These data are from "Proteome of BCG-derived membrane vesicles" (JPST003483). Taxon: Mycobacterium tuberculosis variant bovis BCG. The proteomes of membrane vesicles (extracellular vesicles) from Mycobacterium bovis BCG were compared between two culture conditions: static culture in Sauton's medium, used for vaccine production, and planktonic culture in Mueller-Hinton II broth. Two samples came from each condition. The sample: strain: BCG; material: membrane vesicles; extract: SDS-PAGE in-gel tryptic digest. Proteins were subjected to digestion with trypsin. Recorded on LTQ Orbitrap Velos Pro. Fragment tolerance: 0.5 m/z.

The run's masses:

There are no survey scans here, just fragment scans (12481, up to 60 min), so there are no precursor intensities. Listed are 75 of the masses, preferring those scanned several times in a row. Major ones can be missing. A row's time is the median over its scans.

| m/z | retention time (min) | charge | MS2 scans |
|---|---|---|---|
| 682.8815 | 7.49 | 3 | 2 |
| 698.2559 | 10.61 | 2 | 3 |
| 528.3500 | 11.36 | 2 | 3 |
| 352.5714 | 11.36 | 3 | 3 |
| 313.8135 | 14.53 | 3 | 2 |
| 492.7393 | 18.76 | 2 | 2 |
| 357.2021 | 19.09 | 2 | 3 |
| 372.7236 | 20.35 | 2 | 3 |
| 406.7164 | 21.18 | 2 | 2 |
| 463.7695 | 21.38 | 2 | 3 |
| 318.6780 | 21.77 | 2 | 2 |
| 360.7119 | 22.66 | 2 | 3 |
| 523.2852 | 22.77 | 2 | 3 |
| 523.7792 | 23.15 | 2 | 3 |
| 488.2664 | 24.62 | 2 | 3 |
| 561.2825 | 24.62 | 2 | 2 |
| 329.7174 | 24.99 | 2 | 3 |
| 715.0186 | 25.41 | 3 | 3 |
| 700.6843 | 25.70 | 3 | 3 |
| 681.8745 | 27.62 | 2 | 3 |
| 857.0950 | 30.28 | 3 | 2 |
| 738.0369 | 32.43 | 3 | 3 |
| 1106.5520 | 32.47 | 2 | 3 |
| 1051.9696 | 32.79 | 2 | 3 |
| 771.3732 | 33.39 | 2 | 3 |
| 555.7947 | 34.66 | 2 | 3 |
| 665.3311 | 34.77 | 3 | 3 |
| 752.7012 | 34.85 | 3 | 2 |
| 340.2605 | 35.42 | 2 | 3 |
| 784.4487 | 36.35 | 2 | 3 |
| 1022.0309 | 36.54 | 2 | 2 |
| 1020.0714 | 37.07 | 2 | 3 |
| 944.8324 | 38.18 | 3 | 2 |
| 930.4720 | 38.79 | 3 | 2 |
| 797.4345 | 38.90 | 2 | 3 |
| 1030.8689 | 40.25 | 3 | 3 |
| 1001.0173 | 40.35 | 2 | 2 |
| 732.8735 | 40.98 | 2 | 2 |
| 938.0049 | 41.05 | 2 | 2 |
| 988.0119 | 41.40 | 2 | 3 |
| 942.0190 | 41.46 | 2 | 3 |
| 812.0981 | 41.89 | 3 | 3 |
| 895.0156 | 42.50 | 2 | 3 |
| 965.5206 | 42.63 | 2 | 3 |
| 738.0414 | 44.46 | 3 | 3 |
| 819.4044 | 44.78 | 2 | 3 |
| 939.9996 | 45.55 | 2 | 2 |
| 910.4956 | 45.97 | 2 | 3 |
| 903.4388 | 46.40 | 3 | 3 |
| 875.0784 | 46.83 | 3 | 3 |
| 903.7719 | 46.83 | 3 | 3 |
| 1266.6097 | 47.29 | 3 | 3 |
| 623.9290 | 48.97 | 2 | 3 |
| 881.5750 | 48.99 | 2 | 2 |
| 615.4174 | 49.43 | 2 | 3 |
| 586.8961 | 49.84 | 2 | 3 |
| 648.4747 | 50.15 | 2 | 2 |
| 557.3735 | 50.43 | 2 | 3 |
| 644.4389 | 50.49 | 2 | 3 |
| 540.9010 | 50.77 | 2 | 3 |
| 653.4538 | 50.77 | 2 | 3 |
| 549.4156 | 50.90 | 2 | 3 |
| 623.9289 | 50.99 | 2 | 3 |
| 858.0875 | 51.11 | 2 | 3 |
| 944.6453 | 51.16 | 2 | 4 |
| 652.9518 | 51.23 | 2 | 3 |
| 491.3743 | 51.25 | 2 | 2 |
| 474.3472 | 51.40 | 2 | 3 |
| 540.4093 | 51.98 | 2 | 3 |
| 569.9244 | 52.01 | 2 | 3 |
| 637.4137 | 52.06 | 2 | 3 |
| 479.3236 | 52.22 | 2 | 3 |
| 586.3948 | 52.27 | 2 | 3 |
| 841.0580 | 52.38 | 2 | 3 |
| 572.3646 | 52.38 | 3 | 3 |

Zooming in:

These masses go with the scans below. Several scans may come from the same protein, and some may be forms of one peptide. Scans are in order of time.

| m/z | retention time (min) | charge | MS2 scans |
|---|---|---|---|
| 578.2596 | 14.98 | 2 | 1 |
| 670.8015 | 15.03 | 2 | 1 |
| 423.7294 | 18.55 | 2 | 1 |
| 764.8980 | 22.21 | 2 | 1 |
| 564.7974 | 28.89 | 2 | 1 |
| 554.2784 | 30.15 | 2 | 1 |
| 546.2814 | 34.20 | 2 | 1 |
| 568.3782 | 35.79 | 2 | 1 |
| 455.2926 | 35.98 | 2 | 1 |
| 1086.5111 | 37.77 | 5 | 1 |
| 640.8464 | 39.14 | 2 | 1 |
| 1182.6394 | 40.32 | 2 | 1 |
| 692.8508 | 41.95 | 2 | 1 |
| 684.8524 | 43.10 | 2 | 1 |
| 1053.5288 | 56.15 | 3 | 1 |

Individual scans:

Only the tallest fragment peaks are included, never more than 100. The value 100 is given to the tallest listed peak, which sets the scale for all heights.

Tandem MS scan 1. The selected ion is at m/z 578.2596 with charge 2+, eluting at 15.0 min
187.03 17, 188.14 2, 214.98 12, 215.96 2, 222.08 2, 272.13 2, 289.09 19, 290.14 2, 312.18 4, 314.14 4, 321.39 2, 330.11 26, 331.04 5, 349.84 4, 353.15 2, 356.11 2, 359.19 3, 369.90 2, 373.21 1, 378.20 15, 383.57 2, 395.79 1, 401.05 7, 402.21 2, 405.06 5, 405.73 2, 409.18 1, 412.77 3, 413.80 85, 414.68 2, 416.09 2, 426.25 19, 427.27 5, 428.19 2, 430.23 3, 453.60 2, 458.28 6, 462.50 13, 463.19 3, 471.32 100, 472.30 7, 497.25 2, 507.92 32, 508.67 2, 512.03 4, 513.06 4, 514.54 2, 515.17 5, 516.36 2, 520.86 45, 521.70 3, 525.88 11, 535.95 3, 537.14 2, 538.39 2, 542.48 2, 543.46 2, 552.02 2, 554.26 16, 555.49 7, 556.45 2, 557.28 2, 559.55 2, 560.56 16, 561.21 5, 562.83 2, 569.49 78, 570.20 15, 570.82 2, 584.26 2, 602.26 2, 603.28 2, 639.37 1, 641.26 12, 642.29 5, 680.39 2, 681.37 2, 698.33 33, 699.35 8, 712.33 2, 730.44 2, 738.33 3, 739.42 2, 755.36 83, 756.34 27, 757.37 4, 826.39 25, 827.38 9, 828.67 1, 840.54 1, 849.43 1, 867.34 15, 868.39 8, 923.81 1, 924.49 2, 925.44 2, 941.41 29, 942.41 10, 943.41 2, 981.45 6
Rank 1: DVDAGGSQHNR
ID confidence: 99%
Protein: Serine/threonine-protein kinase PknB (pknB, P9WI81)
Fragment ions: 187.03 a2 | 214.98 b2 | 272.13 y2-NH3 | 289.09 y2 | 330.11 b3 | 378.20 y7++ | 401.05 b4 | 402.21 b4 iso1 | 413.80 y8++ | 426.25 y3 | 427.27 y3 iso1 | 458.28 b5 | 471.32 y9++ | 497.25 b6-H2O | 515.17 b6 | 516.36 b6 iso1 | 520.86 y10++ | 554.26 y4 | 569.49 precursor-H2O++ | 570.20 precursor-NH3++ | 641.26 y5 | 642.29 y5 iso1 | 680.39 y6-H2O | 681.37 y6-NH3 | 698.33 y6 | 699.35 y6 iso1 | 738.33 y7-NH3 | 755.36 y7 | 756.34 y7 iso1 | 826.39 y8 | 827.38 y8 iso1 | 867.34 b9 | 868.39 b9 iso1 | 941.41 y9 | 942.41 y9 iso1 | 981.45 b10

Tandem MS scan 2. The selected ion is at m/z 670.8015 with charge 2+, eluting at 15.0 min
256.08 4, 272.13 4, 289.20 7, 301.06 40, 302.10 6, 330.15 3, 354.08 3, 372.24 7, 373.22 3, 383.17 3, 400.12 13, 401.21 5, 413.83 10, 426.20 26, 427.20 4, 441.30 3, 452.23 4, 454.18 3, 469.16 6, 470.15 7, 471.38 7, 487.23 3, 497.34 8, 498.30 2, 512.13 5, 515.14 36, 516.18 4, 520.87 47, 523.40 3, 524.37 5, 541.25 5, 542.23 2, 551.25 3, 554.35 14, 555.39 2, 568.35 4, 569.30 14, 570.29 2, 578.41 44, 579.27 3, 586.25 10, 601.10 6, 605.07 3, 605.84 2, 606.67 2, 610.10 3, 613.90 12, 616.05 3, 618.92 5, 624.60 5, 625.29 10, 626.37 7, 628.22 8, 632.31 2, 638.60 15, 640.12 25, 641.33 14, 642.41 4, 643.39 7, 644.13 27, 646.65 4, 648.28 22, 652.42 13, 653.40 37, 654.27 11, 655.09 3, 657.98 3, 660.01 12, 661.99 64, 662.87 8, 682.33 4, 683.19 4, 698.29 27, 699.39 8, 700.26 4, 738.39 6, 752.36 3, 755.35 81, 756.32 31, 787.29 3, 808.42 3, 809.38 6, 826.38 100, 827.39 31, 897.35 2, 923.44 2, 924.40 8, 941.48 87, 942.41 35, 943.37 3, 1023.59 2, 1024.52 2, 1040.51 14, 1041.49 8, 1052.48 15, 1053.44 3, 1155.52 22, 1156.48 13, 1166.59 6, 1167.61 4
Compared with scan 1, the neutral mass is about 185.08 Da heavier. Shared peaks include that scan's y4, y5, y6, y7, y8, y8++, y9 and y10++. Moved by the same mass: that scan's b2 to 400.12 (b4 here), b3 to 515.14 (b5 here), b4 to 586.25 (b6 here), b5 to 643.39 (b7 here), b9 to 1052.48 (b11 here).
Rank 1: [Carbamidomethyl]-GADVDAGGSQHNR
ID confidence: 65%
Protein: Serine/threonine-protein kinase PknB (pknB, P9WI81), if the peptide is right
Fragment ions: 272.13 y2-NH3 | 289.20 y2 | 301.06 b3 | 372.24 a4 | 400.12 b4 | 401.21 b4 iso1 | 413.83 y8++ | 426.20 y3 | 427.20 y3 iso1 | 487.23 a5 | 497.34 b5-H2O | 498.30 b5-H2O iso1 | 515.14 b5 | 516.18 b5 iso1 | 520.87 y10++ | 554.35 y4 | 555.39 y4 iso1 | 578.41 y11++ | 586.25 b6 | 613.90 y12++ | 625.29 b7-H2O | 641.33 y5 | 642.41 y5 iso1 | 643.39 b7 | 661.99 precursor-H2O++ | 682.33 b8-H2O | 698.29 y6 | 699.39 y6 iso1 | 755.35 y7 | 756.32 y7 iso1 | 787.29 b9 | 808.42 y8-H2O | 809.38 y8-NH3 | 826.38 y8 | 827.39 y8 iso1 | 897.35 b10-H2O | 923.44 y9-H2O | 924.40 y9-NH3 | 941.48 y9 | 942.41 y9 iso1 | 1040.51 y10 | 1041.49 y10 iso1 | 1052.48 b11 | 1053.44 b11 iso1 | 1155.52 y11 | 1156.48 y11 iso1 | 1166.59 b12 | 1167.61 b12 iso1

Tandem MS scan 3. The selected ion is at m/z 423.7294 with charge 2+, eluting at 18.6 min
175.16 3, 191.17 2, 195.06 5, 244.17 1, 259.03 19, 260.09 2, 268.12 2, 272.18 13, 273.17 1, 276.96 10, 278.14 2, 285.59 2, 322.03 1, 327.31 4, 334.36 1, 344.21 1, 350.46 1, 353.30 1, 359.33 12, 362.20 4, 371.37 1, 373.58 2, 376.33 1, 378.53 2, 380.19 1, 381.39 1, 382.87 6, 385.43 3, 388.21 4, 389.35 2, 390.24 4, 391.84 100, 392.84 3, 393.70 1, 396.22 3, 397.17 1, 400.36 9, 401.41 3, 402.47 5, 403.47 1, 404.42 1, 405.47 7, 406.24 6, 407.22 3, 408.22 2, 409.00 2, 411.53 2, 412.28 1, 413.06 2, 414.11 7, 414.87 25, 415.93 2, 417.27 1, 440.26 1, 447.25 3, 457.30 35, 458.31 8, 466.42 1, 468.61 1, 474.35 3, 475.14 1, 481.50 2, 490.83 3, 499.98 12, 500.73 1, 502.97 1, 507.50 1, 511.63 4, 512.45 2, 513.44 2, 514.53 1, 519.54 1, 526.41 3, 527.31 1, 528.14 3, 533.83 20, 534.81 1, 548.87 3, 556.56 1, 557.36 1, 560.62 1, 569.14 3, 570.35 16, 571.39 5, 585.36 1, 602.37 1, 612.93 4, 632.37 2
Rank 1: EFIGQPR
ID confidence: 99%
Protein: Holliday junction branch migration complex subunit RuvB (ruvB, P9WGW1)
Fragment ions: 175.16 y1 | 259.03 b2-H2O | 272.18 y2 | 359.33 y6++ | 362.20 a3 | 390.24 b3 | 400.36 y3 | 401.41 y3 iso1 | 414.87 precursor-H2O++ | 447.25 b4 | 457.30 y4 | 458.31 y4 iso1 | 570.35 y5 | 571.39 y5 iso1

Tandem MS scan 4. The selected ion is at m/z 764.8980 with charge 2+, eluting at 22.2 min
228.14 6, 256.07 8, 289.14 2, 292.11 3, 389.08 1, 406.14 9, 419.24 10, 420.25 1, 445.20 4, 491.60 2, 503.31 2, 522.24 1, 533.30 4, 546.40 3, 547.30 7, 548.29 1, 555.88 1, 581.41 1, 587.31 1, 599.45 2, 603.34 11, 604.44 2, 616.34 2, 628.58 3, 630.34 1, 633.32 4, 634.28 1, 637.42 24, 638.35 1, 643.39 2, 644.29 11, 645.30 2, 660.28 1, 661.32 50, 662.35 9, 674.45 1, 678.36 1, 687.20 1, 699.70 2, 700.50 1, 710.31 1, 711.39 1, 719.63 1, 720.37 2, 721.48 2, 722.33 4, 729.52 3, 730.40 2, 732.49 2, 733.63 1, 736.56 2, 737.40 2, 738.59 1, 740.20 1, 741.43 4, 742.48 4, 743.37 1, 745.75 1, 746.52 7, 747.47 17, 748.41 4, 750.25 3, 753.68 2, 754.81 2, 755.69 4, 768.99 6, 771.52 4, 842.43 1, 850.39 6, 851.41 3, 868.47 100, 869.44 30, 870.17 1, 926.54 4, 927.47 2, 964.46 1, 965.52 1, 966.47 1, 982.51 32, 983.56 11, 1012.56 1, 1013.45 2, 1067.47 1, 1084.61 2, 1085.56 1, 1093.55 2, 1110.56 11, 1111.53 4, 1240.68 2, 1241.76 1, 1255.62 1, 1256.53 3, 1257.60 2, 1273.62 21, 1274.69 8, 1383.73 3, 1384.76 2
Rank 1: [Carbamidomethyl]-VVYQNPPAGTGVNR
ID confidence: 80%
Protein: Serine/threonine-protein kinase PknB (pknB, P9WI81), if the peptide is right
Fragment ions: 228.14 a2 | 256.07 b2 | 419.24 b3 | 420.25 b3 iso1 | 445.20 y4 | 546.40 y5 | 547.30 b4 | 548.29 b4 iso1 | 603.34 y6 | 604.44 y6 iso1 | 633.32 a5 | 637.42 y12++ | 643.39 b5-H2O | 644.29 b5-NH3 | 645.30 b5-NH3 iso1 | 661.32 b5 | 662.35 b5 iso1 | 741.43 b6-NH3 | 771.52 y8 | 850.39 y9-H2O | 868.47 y9 | 869.44 y9 iso1 | 926.54 b8 | 927.47 b8 iso1 | 982.51 y10 | 1093.55 y11-NH3 | 1110.56 y11 | 1111.53 y11 iso1 | 1240.68 b12 | 1241.76 b12 iso1 | 1256.53 y12-NH3 | 1257.60 y12-NH3 iso1 | 1273.62 y12 | 1274.69 y12 iso1

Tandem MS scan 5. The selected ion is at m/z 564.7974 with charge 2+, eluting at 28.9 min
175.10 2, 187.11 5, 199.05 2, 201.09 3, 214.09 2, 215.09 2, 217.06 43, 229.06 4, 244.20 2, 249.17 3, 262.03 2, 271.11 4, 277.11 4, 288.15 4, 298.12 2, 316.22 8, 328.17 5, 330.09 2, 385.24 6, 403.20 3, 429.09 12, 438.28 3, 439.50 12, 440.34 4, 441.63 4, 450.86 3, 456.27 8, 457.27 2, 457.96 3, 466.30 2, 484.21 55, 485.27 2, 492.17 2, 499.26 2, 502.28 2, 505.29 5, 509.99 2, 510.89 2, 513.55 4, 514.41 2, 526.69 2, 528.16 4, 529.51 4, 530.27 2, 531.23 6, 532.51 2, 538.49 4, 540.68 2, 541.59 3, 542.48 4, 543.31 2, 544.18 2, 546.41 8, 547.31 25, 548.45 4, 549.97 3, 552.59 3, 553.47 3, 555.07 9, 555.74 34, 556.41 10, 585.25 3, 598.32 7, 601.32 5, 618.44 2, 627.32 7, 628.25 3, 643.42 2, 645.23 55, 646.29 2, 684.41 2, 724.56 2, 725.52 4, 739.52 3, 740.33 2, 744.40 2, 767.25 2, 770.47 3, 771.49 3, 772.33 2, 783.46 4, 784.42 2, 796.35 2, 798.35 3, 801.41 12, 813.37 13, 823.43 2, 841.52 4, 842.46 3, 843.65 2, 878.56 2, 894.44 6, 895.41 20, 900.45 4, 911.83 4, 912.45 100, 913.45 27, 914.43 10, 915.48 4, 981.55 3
Rank 1: DIVGVNSQVPT
ID confidence: 99%
Protein: Inner membrane protein YccF (yccF, A0A045IM75)
Fragment ions: 201.09 a2 | 217.06 y2 | 229.06 b2 | 298.12 y3-H2O | 316.22 y3 | 328.17 b3 | 385.24 b4 | 456.27 a5 | 466.30 b5-H2O | 484.21 b5 | 485.27 b5 iso1 | 531.23 y5 | 555.74 precursor-H2O++ | 598.32 b6 | 627.32 y6-H2O | 645.23 y6 | 646.29 y6 iso1 | 744.40 y7 | 783.46 y8-H2O | 801.41 y8 | 813.37 b8 | 894.44 b9-H2O | 895.41 b9-NH3 | 900.45 y9 | 912.45 b9 | 913.45 b9 iso1 | 981.55 a10

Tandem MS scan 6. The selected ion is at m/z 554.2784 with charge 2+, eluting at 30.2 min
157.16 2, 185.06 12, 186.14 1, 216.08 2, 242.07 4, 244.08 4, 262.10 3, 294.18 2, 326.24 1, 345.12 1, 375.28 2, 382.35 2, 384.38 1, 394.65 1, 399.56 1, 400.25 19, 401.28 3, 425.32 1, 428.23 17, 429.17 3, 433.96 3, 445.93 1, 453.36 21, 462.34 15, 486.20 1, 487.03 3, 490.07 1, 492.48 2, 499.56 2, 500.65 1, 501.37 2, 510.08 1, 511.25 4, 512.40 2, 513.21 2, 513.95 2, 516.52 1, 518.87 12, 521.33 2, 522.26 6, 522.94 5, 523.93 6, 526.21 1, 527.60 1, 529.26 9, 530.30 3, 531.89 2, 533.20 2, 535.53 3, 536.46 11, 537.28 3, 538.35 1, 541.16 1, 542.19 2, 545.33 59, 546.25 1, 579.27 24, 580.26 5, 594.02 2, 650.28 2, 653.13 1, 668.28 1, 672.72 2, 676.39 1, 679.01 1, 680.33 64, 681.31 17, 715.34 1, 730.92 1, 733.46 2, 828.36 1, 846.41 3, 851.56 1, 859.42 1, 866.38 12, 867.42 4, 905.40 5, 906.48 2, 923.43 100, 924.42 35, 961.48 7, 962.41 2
Rank 1: ALGWTGM[Oxidation]LDK
ID confidence: 99%
Protein: Serine/threonine-protein kinase PknB (pknB, P9WI81)
Fragment ions: 185.06 b2 | 242.07 b3 | 244.08 y2-H2O | 262.10 y2 | 375.28 y3 | 400.25 a4 | 428.23 b4 | 429.17 b4 iso1 | 453.36 y8-H2O++ | 462.34 y8++ | 501.37 a5 | 511.25 b5-H2O | 512.40 b5-H2O iso1 | 518.87 y9++ | 522.26 y4 | 529.26 b5 | 530.30 b5 iso1 | 545.33 precursor-H2O++ | 579.27 y5 | 580.26 y5 iso1 | 680.33 y6 | 681.31 y6 iso1 | 846.41 b8 | 866.38 y7 | 867.42 y7 iso1 | 905.40 y8-H2O | 923.43 y8 | 924.42 y8 iso1 | 961.48 b9 | 962.41 b9 iso1

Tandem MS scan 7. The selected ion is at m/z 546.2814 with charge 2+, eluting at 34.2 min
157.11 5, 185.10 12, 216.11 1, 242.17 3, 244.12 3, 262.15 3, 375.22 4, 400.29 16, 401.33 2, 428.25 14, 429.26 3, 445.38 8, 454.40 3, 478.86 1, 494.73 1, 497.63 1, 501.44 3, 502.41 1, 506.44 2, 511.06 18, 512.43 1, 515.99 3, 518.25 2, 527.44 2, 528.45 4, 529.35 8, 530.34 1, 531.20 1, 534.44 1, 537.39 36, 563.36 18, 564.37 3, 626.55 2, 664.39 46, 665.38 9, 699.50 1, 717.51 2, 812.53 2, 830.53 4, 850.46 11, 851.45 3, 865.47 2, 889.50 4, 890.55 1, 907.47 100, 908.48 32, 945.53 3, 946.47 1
Compared with scan 6, this peptide measures about 15.99 Da lighter. Recurring here: that scan's b2, b3, b4, b5, y2 and y3. Moved by the same mass: scan 6's b8 to 830.53, b9 to 945.53, y5 to 563.36, y6 to 664.39, y7 to 850.46.
Rank 1: ALGWTGMLDK
ID confidence: 99%
Protein: Serine/threonine-protein kinase PknB (pknB, P9WI81)
Fragment ions: 157.11 a2 | 185.10 b2 | 242.17 b3 | 244.12 y2-H2O | 262.15 y2 | 375.22 y3 | 400.29 a4 | 428.25 b4 | 429.26 b4 iso1 | 445.38 y8-H2O++ | 454.40 y8++ | 511.06 y9++ | 529.35 b5 | 530.34 b5 iso1 | 537.39 precursor-H2O++ | 563.36 y5 | 564.37 y5 iso1 | 664.39 y6 | 665.38 y6 iso1 | 717.51 b7 | 830.53 b8 | 850.46 y7 | 851.45 y7 iso1 | 889.50 y8-H2O | 907.47 y8 | 908.48 y8 iso1 | 945.53 b9 | 946.47 b9 iso1

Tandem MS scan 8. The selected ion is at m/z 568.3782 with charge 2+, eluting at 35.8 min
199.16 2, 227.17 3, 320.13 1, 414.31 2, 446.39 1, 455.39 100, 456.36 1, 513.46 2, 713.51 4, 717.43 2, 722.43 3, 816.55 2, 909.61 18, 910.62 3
Rank 1: LIPVSLVPLGK
ID confidence: 90%
Protein: Inner membrane protein YccF (yccF, A0A045IM75)
Fragment ions: 199.16 a2 | 227.17 b2 | 414.31 y4 | 455.39 y9++ | 713.51 y7 | 722.43 b7 | 909.61 y9 | 910.62 y9 iso1

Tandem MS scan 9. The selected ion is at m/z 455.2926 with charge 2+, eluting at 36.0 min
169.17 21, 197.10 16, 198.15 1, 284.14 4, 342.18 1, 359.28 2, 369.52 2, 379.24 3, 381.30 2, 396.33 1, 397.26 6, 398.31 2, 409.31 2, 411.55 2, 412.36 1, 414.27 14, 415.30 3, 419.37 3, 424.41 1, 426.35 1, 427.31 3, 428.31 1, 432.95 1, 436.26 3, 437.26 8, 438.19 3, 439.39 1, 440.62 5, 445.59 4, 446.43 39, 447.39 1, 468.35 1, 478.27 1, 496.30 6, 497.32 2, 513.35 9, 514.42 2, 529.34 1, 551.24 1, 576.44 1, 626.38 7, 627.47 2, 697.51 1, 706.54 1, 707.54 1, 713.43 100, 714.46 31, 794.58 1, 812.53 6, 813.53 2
Rank 1: PVSLVPLGK
ID confidence: 99%
Protein: Inner membrane protein YccF (yccF, A0A045IM75)
Fragment ions: 169.17 a2 | 197.10 b2 | 284.14 b3 | 379.24 b4-H2O | 414.27 y4 | 415.30 y4 iso1 | 446.43 precursor-H2O++ | 513.35 y5 | 514.42 y5 iso1 | 626.38 y6 | 627.47 y6 iso1 | 713.43 y7 | 714.46 y7 iso1 | 812.53 y8 | 813.53 y8 iso1

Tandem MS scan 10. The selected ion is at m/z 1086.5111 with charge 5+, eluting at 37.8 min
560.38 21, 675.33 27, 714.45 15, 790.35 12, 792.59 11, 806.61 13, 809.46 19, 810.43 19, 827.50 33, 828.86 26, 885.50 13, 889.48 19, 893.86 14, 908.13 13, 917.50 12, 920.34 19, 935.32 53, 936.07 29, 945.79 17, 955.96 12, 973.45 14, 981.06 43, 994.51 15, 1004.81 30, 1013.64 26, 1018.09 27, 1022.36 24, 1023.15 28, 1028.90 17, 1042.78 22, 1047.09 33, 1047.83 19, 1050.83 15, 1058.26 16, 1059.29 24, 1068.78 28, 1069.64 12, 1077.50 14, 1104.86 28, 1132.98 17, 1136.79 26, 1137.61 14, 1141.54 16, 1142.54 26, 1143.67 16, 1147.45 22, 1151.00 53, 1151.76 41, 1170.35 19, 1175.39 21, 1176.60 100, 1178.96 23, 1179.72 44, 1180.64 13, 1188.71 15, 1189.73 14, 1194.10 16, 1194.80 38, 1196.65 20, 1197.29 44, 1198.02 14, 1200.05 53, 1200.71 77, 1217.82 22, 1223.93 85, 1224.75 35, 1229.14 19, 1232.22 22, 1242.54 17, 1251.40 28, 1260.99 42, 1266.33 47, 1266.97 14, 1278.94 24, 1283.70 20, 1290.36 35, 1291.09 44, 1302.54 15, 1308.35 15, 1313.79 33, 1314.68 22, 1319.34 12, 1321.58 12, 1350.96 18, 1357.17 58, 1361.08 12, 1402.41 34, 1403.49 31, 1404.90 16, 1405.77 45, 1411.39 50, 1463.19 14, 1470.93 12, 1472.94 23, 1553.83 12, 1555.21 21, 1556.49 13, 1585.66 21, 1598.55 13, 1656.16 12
Rank 1: not identified

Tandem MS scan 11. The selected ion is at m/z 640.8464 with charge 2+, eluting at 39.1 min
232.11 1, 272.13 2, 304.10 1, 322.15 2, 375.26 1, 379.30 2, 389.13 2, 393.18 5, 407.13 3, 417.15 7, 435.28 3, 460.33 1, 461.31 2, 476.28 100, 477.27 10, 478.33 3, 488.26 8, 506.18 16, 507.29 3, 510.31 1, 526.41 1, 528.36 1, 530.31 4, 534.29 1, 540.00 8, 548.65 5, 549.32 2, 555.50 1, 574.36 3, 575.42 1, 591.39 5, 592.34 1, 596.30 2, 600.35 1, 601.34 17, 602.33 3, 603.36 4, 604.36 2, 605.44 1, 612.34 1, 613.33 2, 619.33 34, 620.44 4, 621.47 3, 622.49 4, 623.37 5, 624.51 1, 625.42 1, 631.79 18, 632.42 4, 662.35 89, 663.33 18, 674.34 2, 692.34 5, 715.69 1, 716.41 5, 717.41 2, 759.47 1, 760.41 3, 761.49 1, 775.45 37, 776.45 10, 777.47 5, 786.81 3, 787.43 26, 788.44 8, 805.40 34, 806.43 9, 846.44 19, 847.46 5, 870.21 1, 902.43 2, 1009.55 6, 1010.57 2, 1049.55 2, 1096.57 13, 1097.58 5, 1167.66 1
Rank 1: IASYALWPFGR
ID confidence: 99%
Protein: Inner membrane protein YccF (yccF, A0A045IM75)
Fragment ions: 379.30 y3 | 417.15 b4-H2O | 435.28 b4 | 476.28 y4 | 477.27 y4 iso1 | 488.26 b5-H2O | 506.18 b5 | 507.29 b5 iso1 | 540.00 y9-H2O++ | 591.39 a6 | 601.34 b6-H2O | 619.33 b6 | 620.44 b6 iso1 | 631.79 precursor-H2O++ | 662.35 y5 | 663.33 y5 iso1 | 775.45 y6 | 776.45 y6 iso1 | 787.43 b7-H2O | 805.40 b7 | 806.43 b7 iso1 | 846.44 y7 | 847.46 y7 iso1 | 1009.55 y8 | 1010.57 y8 iso1 | 1096.57 y9 | 1097.58 y9 iso1

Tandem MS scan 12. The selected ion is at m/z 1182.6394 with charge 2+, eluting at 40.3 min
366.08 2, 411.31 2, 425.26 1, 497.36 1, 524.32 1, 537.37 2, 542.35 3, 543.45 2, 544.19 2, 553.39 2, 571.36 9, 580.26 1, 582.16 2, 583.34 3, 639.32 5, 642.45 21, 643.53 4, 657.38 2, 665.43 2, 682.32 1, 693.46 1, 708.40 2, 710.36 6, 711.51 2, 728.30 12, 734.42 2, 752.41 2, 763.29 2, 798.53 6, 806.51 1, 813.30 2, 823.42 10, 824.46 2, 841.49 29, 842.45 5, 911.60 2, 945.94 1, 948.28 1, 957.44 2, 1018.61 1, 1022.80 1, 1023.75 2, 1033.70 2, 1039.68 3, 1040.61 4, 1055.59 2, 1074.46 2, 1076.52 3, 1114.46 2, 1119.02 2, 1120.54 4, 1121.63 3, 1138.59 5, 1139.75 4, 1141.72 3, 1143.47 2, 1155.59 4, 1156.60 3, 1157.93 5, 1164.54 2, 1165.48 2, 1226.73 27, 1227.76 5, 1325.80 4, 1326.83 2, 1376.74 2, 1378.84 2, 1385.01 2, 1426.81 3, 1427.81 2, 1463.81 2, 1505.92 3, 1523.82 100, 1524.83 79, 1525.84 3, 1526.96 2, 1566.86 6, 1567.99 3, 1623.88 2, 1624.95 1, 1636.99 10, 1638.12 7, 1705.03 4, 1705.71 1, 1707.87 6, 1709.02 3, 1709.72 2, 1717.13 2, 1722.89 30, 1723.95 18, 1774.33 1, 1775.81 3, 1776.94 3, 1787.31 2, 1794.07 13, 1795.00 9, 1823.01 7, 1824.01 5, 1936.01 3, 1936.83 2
Rank 1: SAQAALDALPTVADELGVAPDLVK
ID confidence: 99%
Protein: Uncharacterized Na(+)/H(+) exchanger Rv2287 (Rv2287, P9WJI3)
Fragment ions: 542.35 b6 | 571.36 y5 | 639.32 b7-H2O | 642.45 y6 | 643.53 y6 iso1 | 710.36 b8-H2O | 711.51 b8-H2O iso1 | 728.30 b8 | 798.53 y8 | 823.42 b9-H2O | 841.49 b9 | 842.45 b9 iso1 | 911.60 y9 | 1040.61 y10 | 1120.54 b12-H2O | 1155.59 y11 | 1156.60 y11 iso1 | 1226.73 y12 | 1227.76 y12 iso1 | 1325.80 y13 | 1326.83 y13 iso1 | 1426.81 y14 | 1427.81 y14 iso1 | 1505.92 y15-H2O | 1523.82 y15 | 1524.83 y15 iso1 | 1566.86 b16 | 1567.99 b16 iso1 | 1623.88 b17 | 1624.95 b17 iso1 | 1636.99 y16 | 1638.12 y16 iso1 | 1705.03 b18-H2O | 1707.87 y17 | 1709.02 y17 iso1 | 1722.89 b18 | 1723.95 b18 iso1 | 1775.81 b19-H2O | 1794.07 b19 | 1795.00 b19 iso1 | 1823.01 y18 | 1824.01 y18 iso1 | 1936.01 y19 | 1936.83 y19 iso1

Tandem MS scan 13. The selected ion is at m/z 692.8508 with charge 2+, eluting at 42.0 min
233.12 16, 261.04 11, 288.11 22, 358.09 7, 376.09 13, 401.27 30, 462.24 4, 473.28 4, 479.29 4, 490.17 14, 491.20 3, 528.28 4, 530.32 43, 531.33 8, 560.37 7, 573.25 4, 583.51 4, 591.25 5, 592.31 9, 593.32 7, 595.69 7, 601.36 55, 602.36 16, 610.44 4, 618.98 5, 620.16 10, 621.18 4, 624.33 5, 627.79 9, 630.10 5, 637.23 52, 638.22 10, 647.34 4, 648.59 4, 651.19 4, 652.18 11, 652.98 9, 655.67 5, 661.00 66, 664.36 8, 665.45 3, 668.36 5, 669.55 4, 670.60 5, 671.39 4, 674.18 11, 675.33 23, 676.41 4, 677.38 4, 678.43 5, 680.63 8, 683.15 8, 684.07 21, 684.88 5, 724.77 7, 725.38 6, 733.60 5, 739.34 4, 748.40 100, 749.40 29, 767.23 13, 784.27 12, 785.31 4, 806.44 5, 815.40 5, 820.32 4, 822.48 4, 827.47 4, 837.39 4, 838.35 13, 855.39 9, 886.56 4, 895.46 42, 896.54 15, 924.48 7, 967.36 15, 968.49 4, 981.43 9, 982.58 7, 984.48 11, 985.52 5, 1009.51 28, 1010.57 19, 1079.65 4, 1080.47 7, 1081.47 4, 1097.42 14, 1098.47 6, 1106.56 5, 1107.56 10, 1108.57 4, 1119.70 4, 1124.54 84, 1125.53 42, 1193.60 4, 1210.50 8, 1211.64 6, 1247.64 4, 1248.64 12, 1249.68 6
Rank 1: M[Oxidation]IDNFFAEILR
ID confidence: 99%
Protein: Uncharacterized PPE family protein PPE20 (PPE20, P9WI23)
Fragment ions: 233.12 a2 | 261.04 b2 | 288.11 y2 | 358.09 b3-H2O | 376.09 b3 | 401.27 y3 | 462.24 a4 | 473.28 b4-NH3 | 490.17 b4 | 491.20 b4 iso1 | 530.32 y4 | 531.33 y4 iso1 | 601.36 y5 | 602.36 y5 iso1 | 620.16 b5-NH3 | 621.18 b5-NH3 iso1 | 637.23 b5 | 638.22 b5 iso1 | 684.07 precursor-H2O++ | 748.40 y6 | 749.40 y6 iso1 | 767.23 b6-NH3 | 784.27 b6 | 785.31 b6 iso1 | 837.39 b7-H2O | 838.35 b7-NH3 | 855.39 b7 | 895.46 y7 | 896.54 y7 iso1 | 967.36 b8-NH3 | 968.49 b8-NH3 iso1 | 984.48 b8 | 985.52 b8 iso1 | 1009.51 y8 | 1010.57 y8 iso1 | 1080.47 b9-NH3 | 1081.47 b9-NH3 iso1 | 1097.42 b9 | 1098.47 b9 iso1 | 1106.56 y9-H2O | 1107.56 y9-NH3 | 1108.57 y9-NH3 iso1 | 1124.54 y9 | 1125.53 y9 iso1 | 1193.60 b10-NH3 | 1210.50 b10 | 1211.64 b10 iso1

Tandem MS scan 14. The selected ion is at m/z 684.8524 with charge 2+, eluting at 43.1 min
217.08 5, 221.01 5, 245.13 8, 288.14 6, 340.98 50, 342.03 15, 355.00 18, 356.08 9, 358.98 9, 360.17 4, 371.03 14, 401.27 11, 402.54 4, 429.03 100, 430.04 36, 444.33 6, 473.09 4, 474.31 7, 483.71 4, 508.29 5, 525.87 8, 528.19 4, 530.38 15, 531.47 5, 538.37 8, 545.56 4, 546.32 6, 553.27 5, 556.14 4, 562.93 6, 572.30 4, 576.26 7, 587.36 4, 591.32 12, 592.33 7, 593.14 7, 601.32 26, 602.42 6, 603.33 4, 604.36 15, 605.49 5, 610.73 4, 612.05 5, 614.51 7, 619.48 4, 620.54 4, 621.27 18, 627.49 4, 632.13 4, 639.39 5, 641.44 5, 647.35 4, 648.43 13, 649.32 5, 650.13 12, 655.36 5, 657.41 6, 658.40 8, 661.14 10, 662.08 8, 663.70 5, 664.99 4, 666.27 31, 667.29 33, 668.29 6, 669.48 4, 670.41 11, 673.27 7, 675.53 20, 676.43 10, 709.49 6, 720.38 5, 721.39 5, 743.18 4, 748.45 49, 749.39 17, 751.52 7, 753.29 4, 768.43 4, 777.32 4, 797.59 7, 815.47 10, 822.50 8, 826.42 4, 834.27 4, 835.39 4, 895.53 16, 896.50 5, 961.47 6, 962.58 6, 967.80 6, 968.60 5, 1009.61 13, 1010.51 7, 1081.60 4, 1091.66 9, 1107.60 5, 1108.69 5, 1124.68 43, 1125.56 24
Against scan 13, the neutral mass is about 16.00 Da lighter. Shared peaks include that scan's y2, y3, y4, y5, y6, y7, y8 and y9. Shifted by that mass: scan 13's b2 to 245.13, b4 to 474.31, b5 to 621.27, b6 to 768.43, b9 to 1081.60.
Rank 1: MIDNFFAEILR
ID confidence: 99%
Protein: Uncharacterized PPE family protein PPE20 (PPE20, P9WI23)
Fragment ions: 217.08 a2 | 245.13 b2 | 288.14 y2 | 401.27 y3 | 474.31 b4 | 530.38 y4 | 531.47 y4 iso1 | 601.32 y5 | 602.42 y5 iso1 | 604.36 b5-NH3 | 605.49 b5-NH3 iso1 | 621.27 b5 | 748.45 y6 | 749.39 y6 iso1 | 768.43 b6 | 895.53 y7 | 896.50 y7 iso1 | 1009.61 y8 | 1010.51 y8 iso1 | 1081.60 b9 | 1107.60 y9-NH3 | 1124.68 y9 | 1125.56 y9 iso1

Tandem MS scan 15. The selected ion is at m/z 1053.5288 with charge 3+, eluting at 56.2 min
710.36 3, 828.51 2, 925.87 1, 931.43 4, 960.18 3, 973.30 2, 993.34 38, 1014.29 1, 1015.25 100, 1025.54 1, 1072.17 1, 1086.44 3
Rank 1: unidentified

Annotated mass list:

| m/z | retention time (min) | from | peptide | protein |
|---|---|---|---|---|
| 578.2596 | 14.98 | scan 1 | DVDAGGSQHNR | pknB |
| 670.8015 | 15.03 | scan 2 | [Carbamidomethyl]-GADVDAGGSQHNR (uncertain) | pknB, if the peptide is right |
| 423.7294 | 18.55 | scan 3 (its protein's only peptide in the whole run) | EFIGQPR | ruvB (rests on one peptide) |
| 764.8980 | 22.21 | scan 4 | [Carbamidomethyl]-VVYQNPPAGTGVNR (uncertain) | pknB, if the peptide is right |
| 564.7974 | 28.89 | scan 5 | DIVGVNSQVPT | yccF |
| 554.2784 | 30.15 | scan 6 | ALGWTGM[Oxidation]LDK | pknB |
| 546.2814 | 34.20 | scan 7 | ALGWTGMLDK | pknB |
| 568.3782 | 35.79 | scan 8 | LIPVSLVPLGK | yccF |
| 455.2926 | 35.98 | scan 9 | PVSLVPLGK | yccF |
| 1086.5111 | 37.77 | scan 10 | not assigned | - |
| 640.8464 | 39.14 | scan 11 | IASYALWPFGR | yccF |
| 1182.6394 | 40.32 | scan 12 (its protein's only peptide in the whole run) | SAQAALDALPTVADELGVAPDLVK | Rv2287 (rests on one peptide) |
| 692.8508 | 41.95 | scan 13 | M[Oxidation]IDNFFAEILR | PPE20 |
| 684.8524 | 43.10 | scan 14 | MIDNFFAEILR | PPE20 |
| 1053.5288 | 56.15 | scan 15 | not assigned | - |

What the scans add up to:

- Scans 1, 6 and 7: 2 peptides of Serine/threonine-protein kinase PknB (pknB, P9WI81). These scans cover residues 580-589 and 592-602 of its 626 residues. Scans 2 and 4 may belong here too.
- Scans 5, 8, 9 and 11: 4 peptides of Inner membrane protein YccF (yccF, A0A045IM75). These scans cover residues 44-54 and 108-129 of its 129 residues.